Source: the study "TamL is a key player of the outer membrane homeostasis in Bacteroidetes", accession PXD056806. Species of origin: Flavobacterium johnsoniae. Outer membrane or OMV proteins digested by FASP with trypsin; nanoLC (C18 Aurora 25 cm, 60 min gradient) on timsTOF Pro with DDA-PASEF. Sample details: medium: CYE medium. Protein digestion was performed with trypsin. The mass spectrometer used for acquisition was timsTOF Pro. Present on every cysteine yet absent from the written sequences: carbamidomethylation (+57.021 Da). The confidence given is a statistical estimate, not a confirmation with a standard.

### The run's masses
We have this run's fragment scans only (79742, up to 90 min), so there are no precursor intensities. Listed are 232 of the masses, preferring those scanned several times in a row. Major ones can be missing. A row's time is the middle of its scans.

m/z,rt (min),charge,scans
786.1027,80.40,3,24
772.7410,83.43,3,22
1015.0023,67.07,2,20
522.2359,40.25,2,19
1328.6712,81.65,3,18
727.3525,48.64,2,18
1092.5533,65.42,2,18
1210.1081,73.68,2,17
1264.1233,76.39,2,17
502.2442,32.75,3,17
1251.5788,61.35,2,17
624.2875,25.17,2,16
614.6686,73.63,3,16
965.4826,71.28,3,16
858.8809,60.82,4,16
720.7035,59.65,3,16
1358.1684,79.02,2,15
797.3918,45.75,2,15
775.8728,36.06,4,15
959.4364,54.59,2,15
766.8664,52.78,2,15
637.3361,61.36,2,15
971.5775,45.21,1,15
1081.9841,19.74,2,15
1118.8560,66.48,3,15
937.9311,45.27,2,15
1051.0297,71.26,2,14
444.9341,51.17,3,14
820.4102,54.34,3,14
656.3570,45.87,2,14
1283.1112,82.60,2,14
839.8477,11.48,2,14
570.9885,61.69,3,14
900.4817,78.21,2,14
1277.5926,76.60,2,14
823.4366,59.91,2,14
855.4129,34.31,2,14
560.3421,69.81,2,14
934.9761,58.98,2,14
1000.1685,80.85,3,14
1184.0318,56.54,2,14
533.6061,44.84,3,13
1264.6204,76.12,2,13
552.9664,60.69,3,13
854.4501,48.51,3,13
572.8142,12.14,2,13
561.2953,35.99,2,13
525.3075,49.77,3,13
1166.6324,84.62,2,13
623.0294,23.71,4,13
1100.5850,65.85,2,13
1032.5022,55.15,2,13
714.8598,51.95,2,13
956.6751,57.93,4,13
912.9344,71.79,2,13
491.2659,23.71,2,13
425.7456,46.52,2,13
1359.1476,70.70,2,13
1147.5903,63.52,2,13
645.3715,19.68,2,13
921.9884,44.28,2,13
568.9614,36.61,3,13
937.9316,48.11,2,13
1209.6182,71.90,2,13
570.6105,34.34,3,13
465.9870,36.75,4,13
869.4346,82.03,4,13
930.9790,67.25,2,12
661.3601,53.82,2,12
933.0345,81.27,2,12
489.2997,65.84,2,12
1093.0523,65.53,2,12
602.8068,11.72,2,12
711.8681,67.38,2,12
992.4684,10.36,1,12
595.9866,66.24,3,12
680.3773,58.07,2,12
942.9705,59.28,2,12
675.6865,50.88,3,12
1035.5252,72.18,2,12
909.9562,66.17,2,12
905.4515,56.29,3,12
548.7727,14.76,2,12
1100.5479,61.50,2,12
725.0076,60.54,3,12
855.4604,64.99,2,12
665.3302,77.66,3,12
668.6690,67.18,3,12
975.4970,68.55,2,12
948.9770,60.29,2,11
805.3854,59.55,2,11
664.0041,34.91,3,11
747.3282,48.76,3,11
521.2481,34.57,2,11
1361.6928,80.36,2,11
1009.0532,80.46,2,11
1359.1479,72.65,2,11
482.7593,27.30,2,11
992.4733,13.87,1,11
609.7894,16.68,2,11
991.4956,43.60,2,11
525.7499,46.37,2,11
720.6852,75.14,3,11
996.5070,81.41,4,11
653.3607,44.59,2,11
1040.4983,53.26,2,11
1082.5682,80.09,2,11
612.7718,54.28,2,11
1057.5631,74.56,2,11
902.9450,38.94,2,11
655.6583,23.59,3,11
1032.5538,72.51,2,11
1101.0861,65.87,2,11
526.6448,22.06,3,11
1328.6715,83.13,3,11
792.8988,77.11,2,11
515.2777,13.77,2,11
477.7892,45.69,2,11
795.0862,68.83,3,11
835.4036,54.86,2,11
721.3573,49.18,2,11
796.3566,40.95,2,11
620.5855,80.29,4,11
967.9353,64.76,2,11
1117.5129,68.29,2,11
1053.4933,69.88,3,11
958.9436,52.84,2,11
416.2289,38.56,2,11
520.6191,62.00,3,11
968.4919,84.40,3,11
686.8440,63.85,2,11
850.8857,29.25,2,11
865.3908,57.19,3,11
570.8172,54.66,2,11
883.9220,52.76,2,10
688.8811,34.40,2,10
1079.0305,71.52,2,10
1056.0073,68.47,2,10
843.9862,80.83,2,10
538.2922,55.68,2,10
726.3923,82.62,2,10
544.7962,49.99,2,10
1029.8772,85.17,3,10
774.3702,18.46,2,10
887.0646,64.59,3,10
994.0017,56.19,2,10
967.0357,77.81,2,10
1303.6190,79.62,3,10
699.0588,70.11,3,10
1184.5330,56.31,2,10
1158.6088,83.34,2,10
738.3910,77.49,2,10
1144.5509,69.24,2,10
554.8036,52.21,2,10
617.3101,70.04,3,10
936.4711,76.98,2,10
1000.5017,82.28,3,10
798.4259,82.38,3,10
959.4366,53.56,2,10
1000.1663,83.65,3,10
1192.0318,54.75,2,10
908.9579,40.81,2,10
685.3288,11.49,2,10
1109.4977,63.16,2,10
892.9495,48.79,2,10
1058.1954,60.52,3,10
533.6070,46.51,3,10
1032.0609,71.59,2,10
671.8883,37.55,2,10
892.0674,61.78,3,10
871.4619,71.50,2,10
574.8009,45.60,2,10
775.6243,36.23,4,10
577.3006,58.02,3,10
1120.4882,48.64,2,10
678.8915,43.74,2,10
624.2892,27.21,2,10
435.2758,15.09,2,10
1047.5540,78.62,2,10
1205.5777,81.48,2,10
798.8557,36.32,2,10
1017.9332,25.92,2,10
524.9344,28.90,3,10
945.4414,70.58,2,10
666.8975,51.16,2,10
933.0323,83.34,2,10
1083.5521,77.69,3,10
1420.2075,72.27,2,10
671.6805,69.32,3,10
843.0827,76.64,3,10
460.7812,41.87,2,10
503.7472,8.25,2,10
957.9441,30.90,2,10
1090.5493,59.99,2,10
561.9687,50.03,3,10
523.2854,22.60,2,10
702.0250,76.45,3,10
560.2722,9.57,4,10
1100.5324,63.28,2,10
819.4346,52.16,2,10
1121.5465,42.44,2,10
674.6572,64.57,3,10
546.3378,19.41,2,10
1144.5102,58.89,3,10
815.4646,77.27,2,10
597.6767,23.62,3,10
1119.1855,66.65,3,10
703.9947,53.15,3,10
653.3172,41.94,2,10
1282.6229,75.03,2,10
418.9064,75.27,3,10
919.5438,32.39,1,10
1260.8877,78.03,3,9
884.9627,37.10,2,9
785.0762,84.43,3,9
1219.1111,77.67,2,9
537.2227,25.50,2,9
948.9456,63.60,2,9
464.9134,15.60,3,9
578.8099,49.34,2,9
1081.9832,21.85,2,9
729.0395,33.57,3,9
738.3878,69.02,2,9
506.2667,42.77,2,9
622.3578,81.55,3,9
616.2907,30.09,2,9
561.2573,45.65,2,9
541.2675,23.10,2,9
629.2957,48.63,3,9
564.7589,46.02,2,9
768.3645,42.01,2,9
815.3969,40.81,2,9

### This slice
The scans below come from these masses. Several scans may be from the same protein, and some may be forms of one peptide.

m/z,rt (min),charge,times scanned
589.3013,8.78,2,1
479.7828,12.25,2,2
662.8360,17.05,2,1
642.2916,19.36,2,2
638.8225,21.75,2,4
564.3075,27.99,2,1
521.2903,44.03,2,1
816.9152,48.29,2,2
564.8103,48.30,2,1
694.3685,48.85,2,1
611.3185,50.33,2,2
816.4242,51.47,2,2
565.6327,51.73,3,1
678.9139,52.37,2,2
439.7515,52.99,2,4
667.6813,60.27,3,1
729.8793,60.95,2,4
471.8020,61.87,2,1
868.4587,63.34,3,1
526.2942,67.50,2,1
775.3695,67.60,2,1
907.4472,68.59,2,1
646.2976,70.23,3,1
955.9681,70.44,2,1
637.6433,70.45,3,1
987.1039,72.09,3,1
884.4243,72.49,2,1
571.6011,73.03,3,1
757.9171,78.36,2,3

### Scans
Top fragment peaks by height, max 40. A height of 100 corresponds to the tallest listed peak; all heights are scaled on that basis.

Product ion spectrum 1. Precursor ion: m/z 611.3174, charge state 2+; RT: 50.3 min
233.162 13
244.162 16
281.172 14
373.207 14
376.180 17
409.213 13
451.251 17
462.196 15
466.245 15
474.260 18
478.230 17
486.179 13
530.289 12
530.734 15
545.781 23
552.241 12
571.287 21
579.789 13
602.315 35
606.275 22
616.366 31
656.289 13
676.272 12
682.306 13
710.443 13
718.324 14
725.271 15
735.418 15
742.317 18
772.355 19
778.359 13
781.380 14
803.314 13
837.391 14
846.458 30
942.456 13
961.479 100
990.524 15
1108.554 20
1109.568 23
Ranked matches:
* IFDTETTGLPK [0.90]
Assignments:
mz,ion
244.162,y2+ +PK
616.366,y6+
373.207,y7++ +E
846.458,y8+ +T
961.479,y9+ +D
1108.554,y10+ +F
376.180,b3+ +IFD
606.275,b5+ +TE
545.781,y10-H2O++
233.162,a2+
602.315,precursor-H2O++

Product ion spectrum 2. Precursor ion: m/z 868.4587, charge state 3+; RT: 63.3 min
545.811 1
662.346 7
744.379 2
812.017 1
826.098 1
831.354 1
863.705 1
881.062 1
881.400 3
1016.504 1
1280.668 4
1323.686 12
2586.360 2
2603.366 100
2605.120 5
Ranked matches:
* EGNSILRPIHYPPITSEPENAIR [0.60]
Assignments:
mz,ion
1016.504,y9+
1323.686,y12+ +PPI
662.346,y12++
1280.668,b11+
2603.366,precursor+

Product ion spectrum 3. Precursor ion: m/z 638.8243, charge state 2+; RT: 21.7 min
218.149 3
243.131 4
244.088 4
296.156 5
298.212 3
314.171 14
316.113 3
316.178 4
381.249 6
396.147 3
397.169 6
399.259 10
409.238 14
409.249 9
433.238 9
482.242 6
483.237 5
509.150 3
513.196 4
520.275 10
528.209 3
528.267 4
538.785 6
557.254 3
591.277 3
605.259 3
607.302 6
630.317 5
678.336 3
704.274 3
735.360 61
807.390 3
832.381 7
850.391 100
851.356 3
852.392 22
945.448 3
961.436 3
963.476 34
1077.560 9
Ranked matches:
* EALIDGASSQSAK [0.99]
Assignments:
mz,ion
218.149,y2+ +AK
433.238,y4+ +QS
520.275,y5+ +S
607.302,y6+ +S
678.336,y7+ +A
735.360,y8+ +G
850.391,y9+ +D
963.476,y10+ +I
482.242,y10++
538.785,y11++ +L
314.171,b3+ +EAL
832.381,y9-H2O+
945.448,y10-H2O+
296.156,b3-H2O+
409.249,b4-H2O+
630.317,precursor-NH3++
298.212,internal ALI

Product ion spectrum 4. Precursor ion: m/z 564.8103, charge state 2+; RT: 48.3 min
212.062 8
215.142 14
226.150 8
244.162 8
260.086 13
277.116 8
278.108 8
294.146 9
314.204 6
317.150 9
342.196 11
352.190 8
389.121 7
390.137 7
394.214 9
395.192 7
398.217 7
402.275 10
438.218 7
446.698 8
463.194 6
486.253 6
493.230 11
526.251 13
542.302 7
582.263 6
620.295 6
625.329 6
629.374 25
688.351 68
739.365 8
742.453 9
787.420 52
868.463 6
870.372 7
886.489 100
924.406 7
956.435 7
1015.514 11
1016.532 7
Ranked matches:
* IEVVSDIEPK [0.99]
Assignments:
mz,ion
244.162,y2+ +PK
688.351,y6+
787.420,y7+ +V
394.214,y7++
886.489,y8+ +V
215.142,a2+
314.204,a3+

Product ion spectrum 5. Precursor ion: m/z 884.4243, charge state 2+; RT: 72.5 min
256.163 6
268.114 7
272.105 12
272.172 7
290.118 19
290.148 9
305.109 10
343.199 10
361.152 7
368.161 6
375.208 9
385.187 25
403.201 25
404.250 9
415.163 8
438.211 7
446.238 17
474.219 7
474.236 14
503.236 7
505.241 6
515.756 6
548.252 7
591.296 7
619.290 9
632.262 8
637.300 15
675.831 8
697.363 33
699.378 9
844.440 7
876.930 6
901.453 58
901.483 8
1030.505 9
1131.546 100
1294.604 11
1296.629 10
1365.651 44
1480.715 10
Ranked matches:
* MASIAYTEGFYYVPR [0.99]
Assignments:
mz,ion
272.172,y2+ +PR
697.363,y5+ +YYV
844.440,y6+ +F
901.453,y7+ +G
1030.505,y8+ +E
515.756,y8++
1131.546,y9+ +T
1294.604,y10+ +Y
1365.651,y11+ +A
290.118,b3+ +MAS
403.201,b4+ +I
474.236,b5+ +A
637.300,b6+ +Y
272.105,b3-H2O+
385.187,b4-H2O+
619.290,b6-H2O+
375.208,a4+
343.199,internal ASIA
368.161,internal GFY

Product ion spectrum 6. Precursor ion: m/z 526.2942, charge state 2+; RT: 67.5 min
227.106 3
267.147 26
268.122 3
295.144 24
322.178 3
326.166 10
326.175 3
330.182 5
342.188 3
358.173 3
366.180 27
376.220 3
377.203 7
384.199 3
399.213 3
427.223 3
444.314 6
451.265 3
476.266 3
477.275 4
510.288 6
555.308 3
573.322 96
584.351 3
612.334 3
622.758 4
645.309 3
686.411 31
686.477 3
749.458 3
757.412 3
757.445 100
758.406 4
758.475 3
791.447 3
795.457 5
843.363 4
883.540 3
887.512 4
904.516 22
Ranked matches:
* FFALPVETK [0.99]
Assignments:
mz,ion
377.203,y3+ +ETK
476.266,y4+ +V
573.322,y5+ +P
686.411,y6+ +L
757.445,y7+ +A
904.516,y8+ +F
295.144,b2+ +FF
366.180,b3+ +A
555.308,y5-H2O+
267.147,a2+

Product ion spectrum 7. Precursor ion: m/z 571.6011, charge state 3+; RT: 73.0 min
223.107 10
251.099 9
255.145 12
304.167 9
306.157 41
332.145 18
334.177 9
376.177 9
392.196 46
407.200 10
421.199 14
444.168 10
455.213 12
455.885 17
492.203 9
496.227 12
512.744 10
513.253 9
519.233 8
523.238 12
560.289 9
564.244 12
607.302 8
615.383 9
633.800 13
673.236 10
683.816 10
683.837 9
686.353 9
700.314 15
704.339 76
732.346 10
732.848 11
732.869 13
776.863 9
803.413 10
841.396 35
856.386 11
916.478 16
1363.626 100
Ranked matches:
* YSVPFFMHPVSDMR [0.90]
Assignments:
mz,ion
306.157,y2+ +MR
704.339,y6+
841.396,y7+ +H
421.199,y7++
633.800,y10++ +FFM
1363.626,y11+ +P
455.213,y11+++
251.099,b2+ +YS
496.227,b8-H2O++
223.107,a2+
392.196,internal PFF
523.238,internal PFFM

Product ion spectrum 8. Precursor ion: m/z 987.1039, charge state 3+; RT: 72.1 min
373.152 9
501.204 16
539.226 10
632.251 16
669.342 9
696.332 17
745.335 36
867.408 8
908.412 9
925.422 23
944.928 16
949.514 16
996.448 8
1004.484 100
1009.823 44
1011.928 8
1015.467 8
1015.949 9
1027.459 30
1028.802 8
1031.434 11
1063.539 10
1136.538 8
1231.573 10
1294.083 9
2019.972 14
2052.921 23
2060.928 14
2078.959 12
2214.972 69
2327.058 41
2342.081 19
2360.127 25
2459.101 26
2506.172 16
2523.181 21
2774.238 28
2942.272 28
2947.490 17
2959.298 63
Ranked matches:
* ADWQMIYYANSVHSFTNPEAGNDNSK [0.60]
Assignments:
mz,ion
944.928,y18++
2214.972,y20+ +YY
2459.101,y22+ +MI
1294.083,y23++ +Q
373.152,b3+ +ADW
632.251,b5+ +QM
745.335,b6+ +I
2959.298,precursor+

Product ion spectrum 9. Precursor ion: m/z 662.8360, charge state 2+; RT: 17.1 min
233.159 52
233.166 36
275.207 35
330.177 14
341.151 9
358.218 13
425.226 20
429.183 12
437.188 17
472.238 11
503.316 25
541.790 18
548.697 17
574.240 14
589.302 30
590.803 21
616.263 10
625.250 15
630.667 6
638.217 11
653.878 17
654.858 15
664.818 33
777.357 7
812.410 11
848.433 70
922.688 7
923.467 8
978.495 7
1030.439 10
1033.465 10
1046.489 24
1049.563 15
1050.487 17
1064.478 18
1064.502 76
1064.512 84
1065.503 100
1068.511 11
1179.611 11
Ranked matches:
* FISESEEEVKK [0.99]
Assignments:
mz,ion
275.207,y2+ +KK
503.316,y4+ +EV
848.433,y7+ +SEE
1064.512,y9+ +SE
589.302,y10++ +I
1046.489,y9-H2O+
330.177,b3-H2O+
233.166,a2+

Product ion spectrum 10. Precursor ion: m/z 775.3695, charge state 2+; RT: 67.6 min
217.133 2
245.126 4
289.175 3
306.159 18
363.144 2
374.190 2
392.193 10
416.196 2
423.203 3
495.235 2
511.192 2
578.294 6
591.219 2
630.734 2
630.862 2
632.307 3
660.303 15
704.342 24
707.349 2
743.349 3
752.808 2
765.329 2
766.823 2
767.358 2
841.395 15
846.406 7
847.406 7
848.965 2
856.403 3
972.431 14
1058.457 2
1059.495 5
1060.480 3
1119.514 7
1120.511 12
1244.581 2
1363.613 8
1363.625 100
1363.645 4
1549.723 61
Relative to scan 7, this peptide measures about 163.06 Da lighter. Shared peaks include that scan's y2+, y6+, y7+ and y11+.
Ranked matches:
* SVPFFMHPVSDMR [0.99]
Assignments:
mz,ion
306.159,y2+ +MR
704.342,y6+
841.395,y7+ +H
972.431,y8+ +M
1119.514,y9+ +F
1363.625,y11+ +PF
578.294,b5+
846.406,b7+ +MH
1244.581,b11+
1549.723,precursor+
217.133,internal PF-CO
245.126,internal PF
392.193,internal PFF
847.406,b7+ M+1

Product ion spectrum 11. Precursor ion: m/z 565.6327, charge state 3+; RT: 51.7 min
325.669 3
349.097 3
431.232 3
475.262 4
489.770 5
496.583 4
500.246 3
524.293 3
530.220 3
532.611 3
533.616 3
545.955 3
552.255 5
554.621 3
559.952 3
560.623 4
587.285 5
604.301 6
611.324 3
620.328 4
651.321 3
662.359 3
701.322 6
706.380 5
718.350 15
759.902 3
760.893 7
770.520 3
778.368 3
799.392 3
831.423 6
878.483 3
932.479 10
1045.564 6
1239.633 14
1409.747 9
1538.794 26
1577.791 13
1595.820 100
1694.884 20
Ranked matches: unidentified

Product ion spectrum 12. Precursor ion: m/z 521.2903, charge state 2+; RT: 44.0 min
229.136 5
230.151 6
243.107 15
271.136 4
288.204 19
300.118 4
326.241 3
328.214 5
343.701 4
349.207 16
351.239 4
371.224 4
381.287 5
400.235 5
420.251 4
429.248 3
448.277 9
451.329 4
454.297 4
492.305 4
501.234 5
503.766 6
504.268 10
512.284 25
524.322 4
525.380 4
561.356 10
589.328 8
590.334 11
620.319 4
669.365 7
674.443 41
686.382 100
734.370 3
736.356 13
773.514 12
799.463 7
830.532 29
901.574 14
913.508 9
Ranked matches:
* QNIPSVDLR [0.99]
Assignments:
mz,ion
288.204,y2+ +LR
589.328,y5+ +SVD
686.382,y6+ +P
799.463,y7+ +I
400.235,y7++
913.508,y8+ +N
243.107,b2+ +QN
736.356,b7-H2O+
512.284,precursor-H2O++

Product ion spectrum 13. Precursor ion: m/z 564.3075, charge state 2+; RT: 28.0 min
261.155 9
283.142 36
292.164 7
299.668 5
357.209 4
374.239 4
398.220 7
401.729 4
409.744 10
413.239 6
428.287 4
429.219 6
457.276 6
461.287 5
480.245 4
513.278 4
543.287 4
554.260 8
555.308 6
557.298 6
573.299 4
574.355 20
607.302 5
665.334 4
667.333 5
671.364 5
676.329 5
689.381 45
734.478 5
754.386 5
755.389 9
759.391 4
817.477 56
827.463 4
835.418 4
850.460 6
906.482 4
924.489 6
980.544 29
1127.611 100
Ranked matches:
* FYKDVTIGGK [0.99]
Assignments:
mz,ion
261.155,y3+ +GGK
374.239,y4+ +I
574.355,y6+ +VT
689.381,y7+ +D
817.477,y8+ +K
980.544,y9+ +Y
554.260,b4+
924.489,b8+
357.209,y4-NH3+
457.276,y5-H2O+
283.142,a2+
555.308,precursor-H2O++
1127.611,precursor+
292.164,internal YK

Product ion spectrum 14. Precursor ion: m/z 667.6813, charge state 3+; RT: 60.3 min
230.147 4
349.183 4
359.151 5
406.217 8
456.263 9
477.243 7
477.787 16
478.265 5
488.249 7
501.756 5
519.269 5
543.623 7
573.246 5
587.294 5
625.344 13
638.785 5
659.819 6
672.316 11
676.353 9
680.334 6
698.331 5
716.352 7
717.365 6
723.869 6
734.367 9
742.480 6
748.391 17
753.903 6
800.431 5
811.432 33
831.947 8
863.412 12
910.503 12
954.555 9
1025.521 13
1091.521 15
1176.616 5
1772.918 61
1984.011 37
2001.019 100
Ranked matches:
* EVFTKEELDVPKEYFK [0.90]
Assignments:
mz,ion
811.432,y6+
406.217,y6++
910.503,y7+ +V
1025.521,y8+ +D
1772.918,y14+
477.243,b4+
734.367,b6+ +KE
863.412,b7+ +E
1091.521,b9+ +LD
349.183,y5-NH3++
753.903,y12-H2O++
716.352,b6-H2O+
587.294,b10-NH3++
2001.019,precursor+

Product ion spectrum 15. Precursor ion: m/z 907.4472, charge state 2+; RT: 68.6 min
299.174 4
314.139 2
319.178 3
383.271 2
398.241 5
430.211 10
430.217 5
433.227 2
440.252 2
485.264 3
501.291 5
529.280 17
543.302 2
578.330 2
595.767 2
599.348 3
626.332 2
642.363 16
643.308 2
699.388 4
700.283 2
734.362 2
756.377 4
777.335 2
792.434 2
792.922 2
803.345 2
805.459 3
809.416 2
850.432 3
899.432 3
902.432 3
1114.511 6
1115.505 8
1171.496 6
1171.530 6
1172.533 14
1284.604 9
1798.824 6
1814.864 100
Ranked matches:
* MGLQVLGPDVNESYYK with an M+1 precursor [0.90]
Assignments:
mz,ion
803.345,y6+
902.432,y7+ +V
1114.511,y9+ +PD
1171.530,y10+ +G
1284.604,y11+ +L
756.377,y13++ +QV
430.211,b4+
529.280,b5+ +V
642.363,b6+ +L
699.388,b7+ +G
299.174,internal GLQ
398.241,internal GLQV
1115.505,y9+ M+1
1172.533,y10+ M+1

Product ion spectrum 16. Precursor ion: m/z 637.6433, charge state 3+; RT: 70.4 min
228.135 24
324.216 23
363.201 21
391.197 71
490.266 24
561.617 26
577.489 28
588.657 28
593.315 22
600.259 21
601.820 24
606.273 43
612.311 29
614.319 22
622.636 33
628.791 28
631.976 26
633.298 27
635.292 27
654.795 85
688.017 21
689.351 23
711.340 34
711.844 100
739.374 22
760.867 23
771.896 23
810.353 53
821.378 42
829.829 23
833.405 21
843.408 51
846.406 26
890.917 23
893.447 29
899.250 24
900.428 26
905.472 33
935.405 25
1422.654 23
Ranked matches:
* INYVINEMITNHMYR [0.90]
Assignments:
mz,ion
606.273,y4+
821.378,y6+ +TN
654.795,y10++
711.340,y11++ +I
760.867,y12++ +V
228.135,b2+ +IN
391.197,b3+ +Y
490.266,b4+ +V
833.405,y13-H2O++
890.917,y14-NH3++
363.201,a3+
631.976,precursor-NH3+++

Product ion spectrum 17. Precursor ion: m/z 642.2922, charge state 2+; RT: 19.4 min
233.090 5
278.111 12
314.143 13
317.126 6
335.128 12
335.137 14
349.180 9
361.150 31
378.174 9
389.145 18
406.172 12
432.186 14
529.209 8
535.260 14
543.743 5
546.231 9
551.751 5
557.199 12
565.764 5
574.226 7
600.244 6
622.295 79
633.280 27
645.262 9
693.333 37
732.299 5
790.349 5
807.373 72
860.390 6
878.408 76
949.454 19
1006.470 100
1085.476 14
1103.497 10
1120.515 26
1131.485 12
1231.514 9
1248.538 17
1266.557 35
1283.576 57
Ranked matches:
* YNGAANASWSSR [0.99]
Assignments:
mz,ion
349.180,y3+ +SSR
535.260,y4+ +W
622.295,y5+ +S
693.333,y6+ +A
807.373,y7+ +N
878.408,y8+ +A
949.454,y9+ +A
1006.470,y10+ +G
1120.515,y11+ +N
278.111,b2+ +YN
335.137,b3+ +G
406.172,b4+ +A
790.349,y7-NH3+
860.390,y8-H2O+
1103.497,y11-NH3+
551.751,y11-H2O++
317.126,b3-H2O+
389.145,b4-NH3+
574.226,b6-NH3+
645.262,b7-NH3+
732.299,b8-NH3+
378.174,a4+
633.280,precursor-H2O++
1283.576,precursor+
314.143,internal NGAA
361.150,internal SWS
432.186,internal ASWS

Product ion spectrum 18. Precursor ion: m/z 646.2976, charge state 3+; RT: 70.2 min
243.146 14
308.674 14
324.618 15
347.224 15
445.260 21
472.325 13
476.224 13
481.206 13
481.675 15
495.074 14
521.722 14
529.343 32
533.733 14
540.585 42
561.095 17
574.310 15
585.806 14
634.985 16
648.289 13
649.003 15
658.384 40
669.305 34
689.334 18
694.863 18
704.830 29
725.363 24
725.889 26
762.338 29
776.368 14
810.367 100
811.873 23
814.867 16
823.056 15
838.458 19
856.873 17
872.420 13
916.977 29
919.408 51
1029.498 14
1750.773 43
Ranked matches:
* VSMPDIDIDFDDEGRGR [0.99]
Assignments:
mz,ion
445.260,y4+
574.310,y5+ +E
689.334,y6+ +D
476.224,y8++ +FD
533.733,y9++ +D
810.367,y14++
540.585,y14+++
1750.773,y15+ +M
919.408,y16++ +S

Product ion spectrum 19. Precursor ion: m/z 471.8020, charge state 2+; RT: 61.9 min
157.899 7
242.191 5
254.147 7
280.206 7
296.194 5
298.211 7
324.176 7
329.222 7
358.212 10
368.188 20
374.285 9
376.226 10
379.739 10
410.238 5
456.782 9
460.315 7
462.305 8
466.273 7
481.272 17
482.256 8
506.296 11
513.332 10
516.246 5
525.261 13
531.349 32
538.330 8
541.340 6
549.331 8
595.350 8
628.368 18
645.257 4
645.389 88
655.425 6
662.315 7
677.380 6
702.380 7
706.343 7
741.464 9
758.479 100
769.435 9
Ranked matches:
* ALLNASILK [0.98]
Assignments:
mz,ion
460.315,y4+
531.349,y5+ +A
645.389,y6+ +N
758.479,y7+ +L
379.739,y7++
298.211,b3+ +ALL
513.332,y5-H2O+
628.368,y6-NH3+
741.464,y7-NH3+
280.206,b3-H2O+
466.273,b5-NH3+

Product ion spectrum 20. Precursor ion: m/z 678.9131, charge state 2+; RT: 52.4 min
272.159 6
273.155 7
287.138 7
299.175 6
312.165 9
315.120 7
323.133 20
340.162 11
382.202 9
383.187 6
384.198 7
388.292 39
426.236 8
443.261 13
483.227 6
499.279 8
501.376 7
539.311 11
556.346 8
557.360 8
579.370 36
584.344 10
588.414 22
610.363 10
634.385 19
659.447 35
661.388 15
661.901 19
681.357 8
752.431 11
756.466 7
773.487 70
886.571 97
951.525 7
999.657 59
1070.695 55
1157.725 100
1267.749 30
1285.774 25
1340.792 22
Ranked matches:
* AQSALLNASILKK [0.99]
Assignments:
mz,ion
388.292,y3+ +LKK
501.376,y4+ +I
588.414,y5+ +S
659.447,y6+ +A
773.487,y7+ +N
886.571,y8+ +L
999.657,y9+ +L
1070.695,y10+ +A
1157.725,y11+ +S
579.370,y11++
1285.774,y12+ +Q
287.138,b3+ +AQS
584.344,b6+ +ALL
756.466,y7-NH3+
634.385,y12-H2O++
340.162,b4-H2O+
681.357,b7-NH3+
951.525,b10-H2O+
556.346,a6+
272.159,internal SAL

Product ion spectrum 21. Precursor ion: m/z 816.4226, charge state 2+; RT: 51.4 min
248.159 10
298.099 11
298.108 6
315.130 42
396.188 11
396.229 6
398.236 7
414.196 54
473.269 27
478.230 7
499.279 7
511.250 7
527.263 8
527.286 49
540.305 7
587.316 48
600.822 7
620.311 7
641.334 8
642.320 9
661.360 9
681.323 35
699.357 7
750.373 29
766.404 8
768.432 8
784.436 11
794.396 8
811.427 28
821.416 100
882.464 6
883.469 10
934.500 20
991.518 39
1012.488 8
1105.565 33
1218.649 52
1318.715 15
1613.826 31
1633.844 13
Ranked matches:
* NAEVLNGIAYNPQTK [0.99]
Assignments:
mz,ion
248.159,y2+ +TK
473.269,y4+ +PQ
587.316,y5+ +N
750.373,y6+ +Y
821.416,y7+ +A
934.500,y8+ +I
991.518,y9+ +G
1105.565,y10+ +N
1218.649,y11+ +L
315.130,b3+ +NAE
414.196,b4+ +V
527.286,b5+ +L
641.334,b6+ +N
811.427,b8+ +GI
882.464,b9+ +A
600.822,y11-H2O++
298.099,b3-NH3+
396.188,b4-H2O+
681.323,b7-NH3+
794.396,b8-NH3+

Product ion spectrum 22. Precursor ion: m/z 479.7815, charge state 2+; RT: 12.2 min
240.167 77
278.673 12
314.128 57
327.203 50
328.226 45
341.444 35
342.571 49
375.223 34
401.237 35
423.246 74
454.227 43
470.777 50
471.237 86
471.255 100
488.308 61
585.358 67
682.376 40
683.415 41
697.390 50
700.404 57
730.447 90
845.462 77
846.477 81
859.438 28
Ranked matches:
* IDKNIVEK [0.98]
Assignments:
mz,ion
375.223,y3+ +VEK
488.308,y4+ +I
730.447,y6+ +KN
845.462,y7+ +D
423.246,y7++
471.255,b4+
683.415,b6+ +IV
454.227,b4-NH3+
470.777,precursor-H2O++
327.203,internal NIV

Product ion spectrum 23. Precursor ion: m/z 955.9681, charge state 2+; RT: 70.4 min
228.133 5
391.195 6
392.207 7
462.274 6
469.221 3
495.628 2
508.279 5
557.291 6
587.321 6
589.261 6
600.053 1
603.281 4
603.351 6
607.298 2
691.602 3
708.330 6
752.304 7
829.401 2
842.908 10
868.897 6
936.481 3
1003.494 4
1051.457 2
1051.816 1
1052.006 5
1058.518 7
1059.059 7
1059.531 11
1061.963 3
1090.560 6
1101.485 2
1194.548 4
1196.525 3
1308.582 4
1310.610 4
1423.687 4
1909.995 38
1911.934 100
Ranked matches:
* INYVINEMITNHMYR [0.99]
Assignments:
mz,ion
469.221,y3+ +MYR
1194.548,y9+
1308.582,y10+ +N
228.133,b2+ +IN
391.195,b3+ +Y
603.351,b5+ +VI
1090.560,b9+
868.897,b14++
589.261,y4-NH3+
829.401,b7-NH3+

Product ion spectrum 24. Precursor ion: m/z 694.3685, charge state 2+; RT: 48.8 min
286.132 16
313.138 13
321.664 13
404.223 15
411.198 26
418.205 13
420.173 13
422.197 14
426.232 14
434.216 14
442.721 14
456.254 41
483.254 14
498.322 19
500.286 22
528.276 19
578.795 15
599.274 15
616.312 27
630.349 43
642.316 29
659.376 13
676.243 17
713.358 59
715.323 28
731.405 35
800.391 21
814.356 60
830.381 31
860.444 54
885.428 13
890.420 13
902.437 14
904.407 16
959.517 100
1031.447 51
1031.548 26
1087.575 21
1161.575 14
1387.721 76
Ranked matches:
* GVGSGAVETIVENR [0.90]
Assignments:
mz,ion
418.205,y3+ +ENR
630.349,y5+ +IV
731.405,y6+ +T
860.444,y7+ +E
959.517,y8+ +V
1087.575,y10+ +GA
616.312,y12++ +GS
528.276,b7+
578.795,y11-H2O++
411.198,b6-H2O+
500.286,a7+
1387.721,precursor+
Probably co-isolated: RIDAGEASTFESTDMTGYK, 3+, precursor 693.65. Ions: b4+ 456.254, b6+ 642.316, b7+ 713.358, b8+ 800.391

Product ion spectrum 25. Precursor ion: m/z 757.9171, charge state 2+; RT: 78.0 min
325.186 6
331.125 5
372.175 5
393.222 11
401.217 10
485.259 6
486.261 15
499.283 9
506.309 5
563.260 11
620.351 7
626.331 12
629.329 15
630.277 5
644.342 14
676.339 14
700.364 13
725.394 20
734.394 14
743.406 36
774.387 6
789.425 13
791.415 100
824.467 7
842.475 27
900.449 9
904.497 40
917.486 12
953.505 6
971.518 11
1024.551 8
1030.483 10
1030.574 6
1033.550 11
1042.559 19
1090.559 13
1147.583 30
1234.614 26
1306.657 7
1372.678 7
Ranked matches:
* EIEILQLICQQK [0.90]
Assignments:
mz,ion
563.260,y4+
676.339,y5+ +I
789.425,y6+ +L
917.486,y7+ +Q
1030.574,y8+ +L
372.175,b3+ +EIE
485.259,b4+ +I

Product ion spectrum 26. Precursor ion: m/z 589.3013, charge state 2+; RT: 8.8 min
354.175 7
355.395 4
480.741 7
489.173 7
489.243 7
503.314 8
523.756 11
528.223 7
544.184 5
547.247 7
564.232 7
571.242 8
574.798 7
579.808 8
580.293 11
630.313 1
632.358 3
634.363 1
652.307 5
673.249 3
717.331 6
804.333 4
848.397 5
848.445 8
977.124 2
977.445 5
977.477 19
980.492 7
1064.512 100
Compared with scan 9, this peptide measures about 147.07 Da lighter. Recurring here: scan 9's y4+, y7+ and y9+.
Ranked matches:
* ISESEEEVKK [0.99]
Assignments:
mz,ion
503.314,y4+
632.358,y5+ +E
848.445,y7+ +SE
977.477,y8+ +E
489.243,y8++
1064.512,y9+ +S
804.333,b7+
523.756,y9-H2O++
528.223,b5-H2O+
580.293,precursor-H2O++

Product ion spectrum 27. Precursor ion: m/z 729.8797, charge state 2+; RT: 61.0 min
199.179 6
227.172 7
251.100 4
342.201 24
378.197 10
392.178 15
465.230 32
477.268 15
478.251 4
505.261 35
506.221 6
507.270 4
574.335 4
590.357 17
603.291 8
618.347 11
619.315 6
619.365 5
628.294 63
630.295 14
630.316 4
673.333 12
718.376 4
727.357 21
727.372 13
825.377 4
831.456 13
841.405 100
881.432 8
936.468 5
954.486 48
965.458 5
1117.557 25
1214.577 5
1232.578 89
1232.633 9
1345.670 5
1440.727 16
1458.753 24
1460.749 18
Ranked matches:
* LIDYINVYSGSSK [0.99]
Assignments:
mz,ion
378.197,y4+
465.230,y5+ +S
628.294,y6+ +Y
727.357,y7+ +V
841.405,y8+ +N
954.486,y9+ +I
1117.557,y10+ +Y
1232.578,y11+ +D
1345.670,y12+ +I
673.333,y12++
227.172,b2+ +LI
342.201,b3+ +D
505.261,b4+ +Y
618.347,b5+ +I
831.456,b7+ +NV
936.468,y9-H2O+
1214.577,y11-H2O+
199.179,a2+
477.268,a4+
251.100,internal YS
392.178,internal IDY
506.221,internal DYIN

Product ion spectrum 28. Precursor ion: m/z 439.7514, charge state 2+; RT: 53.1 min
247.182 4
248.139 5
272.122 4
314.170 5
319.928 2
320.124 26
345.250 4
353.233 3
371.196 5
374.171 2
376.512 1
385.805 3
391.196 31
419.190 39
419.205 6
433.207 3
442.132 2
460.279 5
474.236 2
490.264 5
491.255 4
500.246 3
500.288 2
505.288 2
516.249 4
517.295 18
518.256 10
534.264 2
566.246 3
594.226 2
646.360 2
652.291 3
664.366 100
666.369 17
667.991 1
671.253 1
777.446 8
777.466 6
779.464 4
Ranked matches:
* TIFGDVVK [0.99]
Assignments:
mz,ion
345.250,y3+ +VVK
460.279,y4+ +D
517.295,y5+ +G
664.366,y6+ +F
777.446,y7+ +I
534.264,b5+
646.360,y6-H2O+
516.249,b5-H2O+
272.122,internal GDV
314.170,internal DVV
320.124,internal FGD
371.196,internal GDVV
419.190,internal FGDV
433.207,internal IFGD

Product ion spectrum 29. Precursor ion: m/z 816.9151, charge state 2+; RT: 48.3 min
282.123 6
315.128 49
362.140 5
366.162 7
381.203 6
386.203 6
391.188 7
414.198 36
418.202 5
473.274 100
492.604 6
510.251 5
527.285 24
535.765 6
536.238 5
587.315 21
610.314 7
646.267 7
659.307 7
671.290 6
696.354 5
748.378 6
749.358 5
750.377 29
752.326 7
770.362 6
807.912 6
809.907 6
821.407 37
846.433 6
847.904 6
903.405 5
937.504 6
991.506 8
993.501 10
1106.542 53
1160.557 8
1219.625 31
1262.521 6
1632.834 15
Compared with scan 21, the neutral mass is about 0.99 Da heavier. The peaks in common include that scan's b3+, b4+, b5+, y4+, y5+, y6+, y7+ and y9+. Shifted by that mass: scan 21's y10+ to 1106.542, y11+ to 1219.625.
Ranked matches:
* NAEVLN[Deamidated]GIAYNPQTK [0.99]
Assignments:
mz,ion
473.274,y4+
587.315,y5+ +N
750.377,y6+ +Y
821.407,y7+ +A
991.506,y9+ +GI
1106.542,y10+ +N[Deamidated]
1219.625,y11+ +L
610.314,y11++
315.128,b3+ +NAE
414.198,b4+ +V
527.285,b5+ +L
1160.557,b11+
510.251,b5-NH3+
386.203,a4+
807.912,precursor-H2O++

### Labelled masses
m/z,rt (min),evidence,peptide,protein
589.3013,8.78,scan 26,ISESEEEVKK,DNA polymerase III subunit alpha (A5FKC9)
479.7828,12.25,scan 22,IDKNIVEK,DNA polymerase III subunit alpha (A5FKC9)
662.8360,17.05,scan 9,FISESEEEVKK,DNA polymerase III subunit alpha (A5FKC9)
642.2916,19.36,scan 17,YNGAANASWSSR,Succinate dehydrogenase / fumarate reductase cytochrome b subunit (A0A1M5S6T2)
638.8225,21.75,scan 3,EALIDGASSQSAK,Putative metalloprotease (A0A1M5KTU8)
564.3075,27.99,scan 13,FYKDVTIGGK,DUF2911 domain-containing protein (A5FC63)
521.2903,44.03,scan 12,QNIPSVDLR,2OG-Fe(II) oxygenase (A5FG14)
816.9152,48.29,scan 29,NAEVLN[Deamidated]GIAYNPQTK,Glutamine cyclotransferase (A5FB48)
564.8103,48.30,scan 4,IEVVSDIEPK,Glutamine cyclotransferase (A5FB48)
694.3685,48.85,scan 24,GVGSGAVETIVENR,DNA polymerase III subunit alpha (A5FKC9)
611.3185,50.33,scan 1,IFDTETTGLPK,DNA polymerase III subunit alpha (A5FKC9)
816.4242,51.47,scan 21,NAEVLNGIAYNPQTK,Glutamine cyclotransferase (A5FB48)
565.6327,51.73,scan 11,no label,-
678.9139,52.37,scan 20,AQSALLNASILKK,Succinate dehydrogenase / fumarate reductase cytochrome b subunit (A0A1M5S6T2)
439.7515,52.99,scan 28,TIFGDVVK,DUF2911 domain-containing protein (A5FC63)
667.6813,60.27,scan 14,EVFTKEELDVPKEYFK,DNA polymerase III subunit alpha (A5FKC9)
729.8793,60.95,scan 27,LIDYINVYSGSSK,Glutamine cyclotransferase (A5FB48)
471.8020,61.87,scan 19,ALLNASILK,Succinate dehydrogenase / fumarate reductase cytochrome b subunit (A0A1M5S6T2)
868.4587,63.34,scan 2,EGNSILRPIHYPPITSEPENAIR (uncertain),"2OG-Fe(II) oxygenase (A5FG14), if the peptide is right"
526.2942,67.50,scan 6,FFALPVETK,2OG-Fe(II) oxygenase (A5FG14)
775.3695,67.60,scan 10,SVPFFMHPVSDMR,2OG-Fe(II) oxygenase (A5FG14)
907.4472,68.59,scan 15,MGLQVLGPDVNESYYK with an M+1 precursor,DNA polymerase III subunit alpha (A5FKC9)
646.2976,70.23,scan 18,VSMPDIDIDFDDEGRGR,DNA polymerase III subunit alpha (A5FKC9)
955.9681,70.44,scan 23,INYVINEMITNHMYR,Helix-turn-helix domain-containing protein (A0A1M5H1C5)
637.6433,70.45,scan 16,INYVINEMITNHMYR,Helix-turn-helix domain-containing protein (A0A1M5H1C5)
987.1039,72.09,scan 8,ADWQMIYYANSVHSFTNPEAGNDNSK (uncertain),"Dienelactone hydrolase (A0A1M5IP00), if the peptide is right"
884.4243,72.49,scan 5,MASIAYTEGFYYVPR,DNA polymerase III subunit alpha (A5FKC9)
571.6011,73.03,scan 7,YSVPFFMHPVSDMR,2OG-Fe(II) oxygenase (A5FG14)
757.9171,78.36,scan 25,EIEILQLICQQK,"Two component transcriptional regulator, LuxR family (A5FNZ8)"

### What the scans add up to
- Scans 1, 5, 9, 14, 15, 18, 22, 24 and 26: 9 peptides of DNA polymerase III subunit alpha (Fjoh_1310, A5FKC9). These scans cover residues 4-14, 190-205, 380-402, 685-701, 764-774, 1102-1117 and 1135-1148 of its 1510 residues.
- Scans 4, 21, 27 and 29: 3 peptides of Glutamine cyclotransferase (Fjoh_4569, A5FB48). These scans cover residues 111-120, 253-265 and 316-330 of its 349 residues.
- Scans 6, 7, 10 and 12: 4 peptides of 2OG-Fe(II) oxygenase (Fjoh_2839, A5FG14). These scans cover residues 2-10, 59-67 and 266-279 of its 316 residues. Scan 2 may belong here too.
- Scans 13 and 28: 2 peptides of DUF2911 domain-containing protein (Fjoh_4199, A5FC63). These scans cover residues 68-75 and 92-101 of its 187 residues.
- Scans 17, 19 and 20: 3 peptides of Succinate dehydrogenase / fumarate reductase cytochrome b subunit (SAMN05444388_109142, A0A1M5S6T2). These scans cover residues 2-14 and 95-106 of its 221 residues.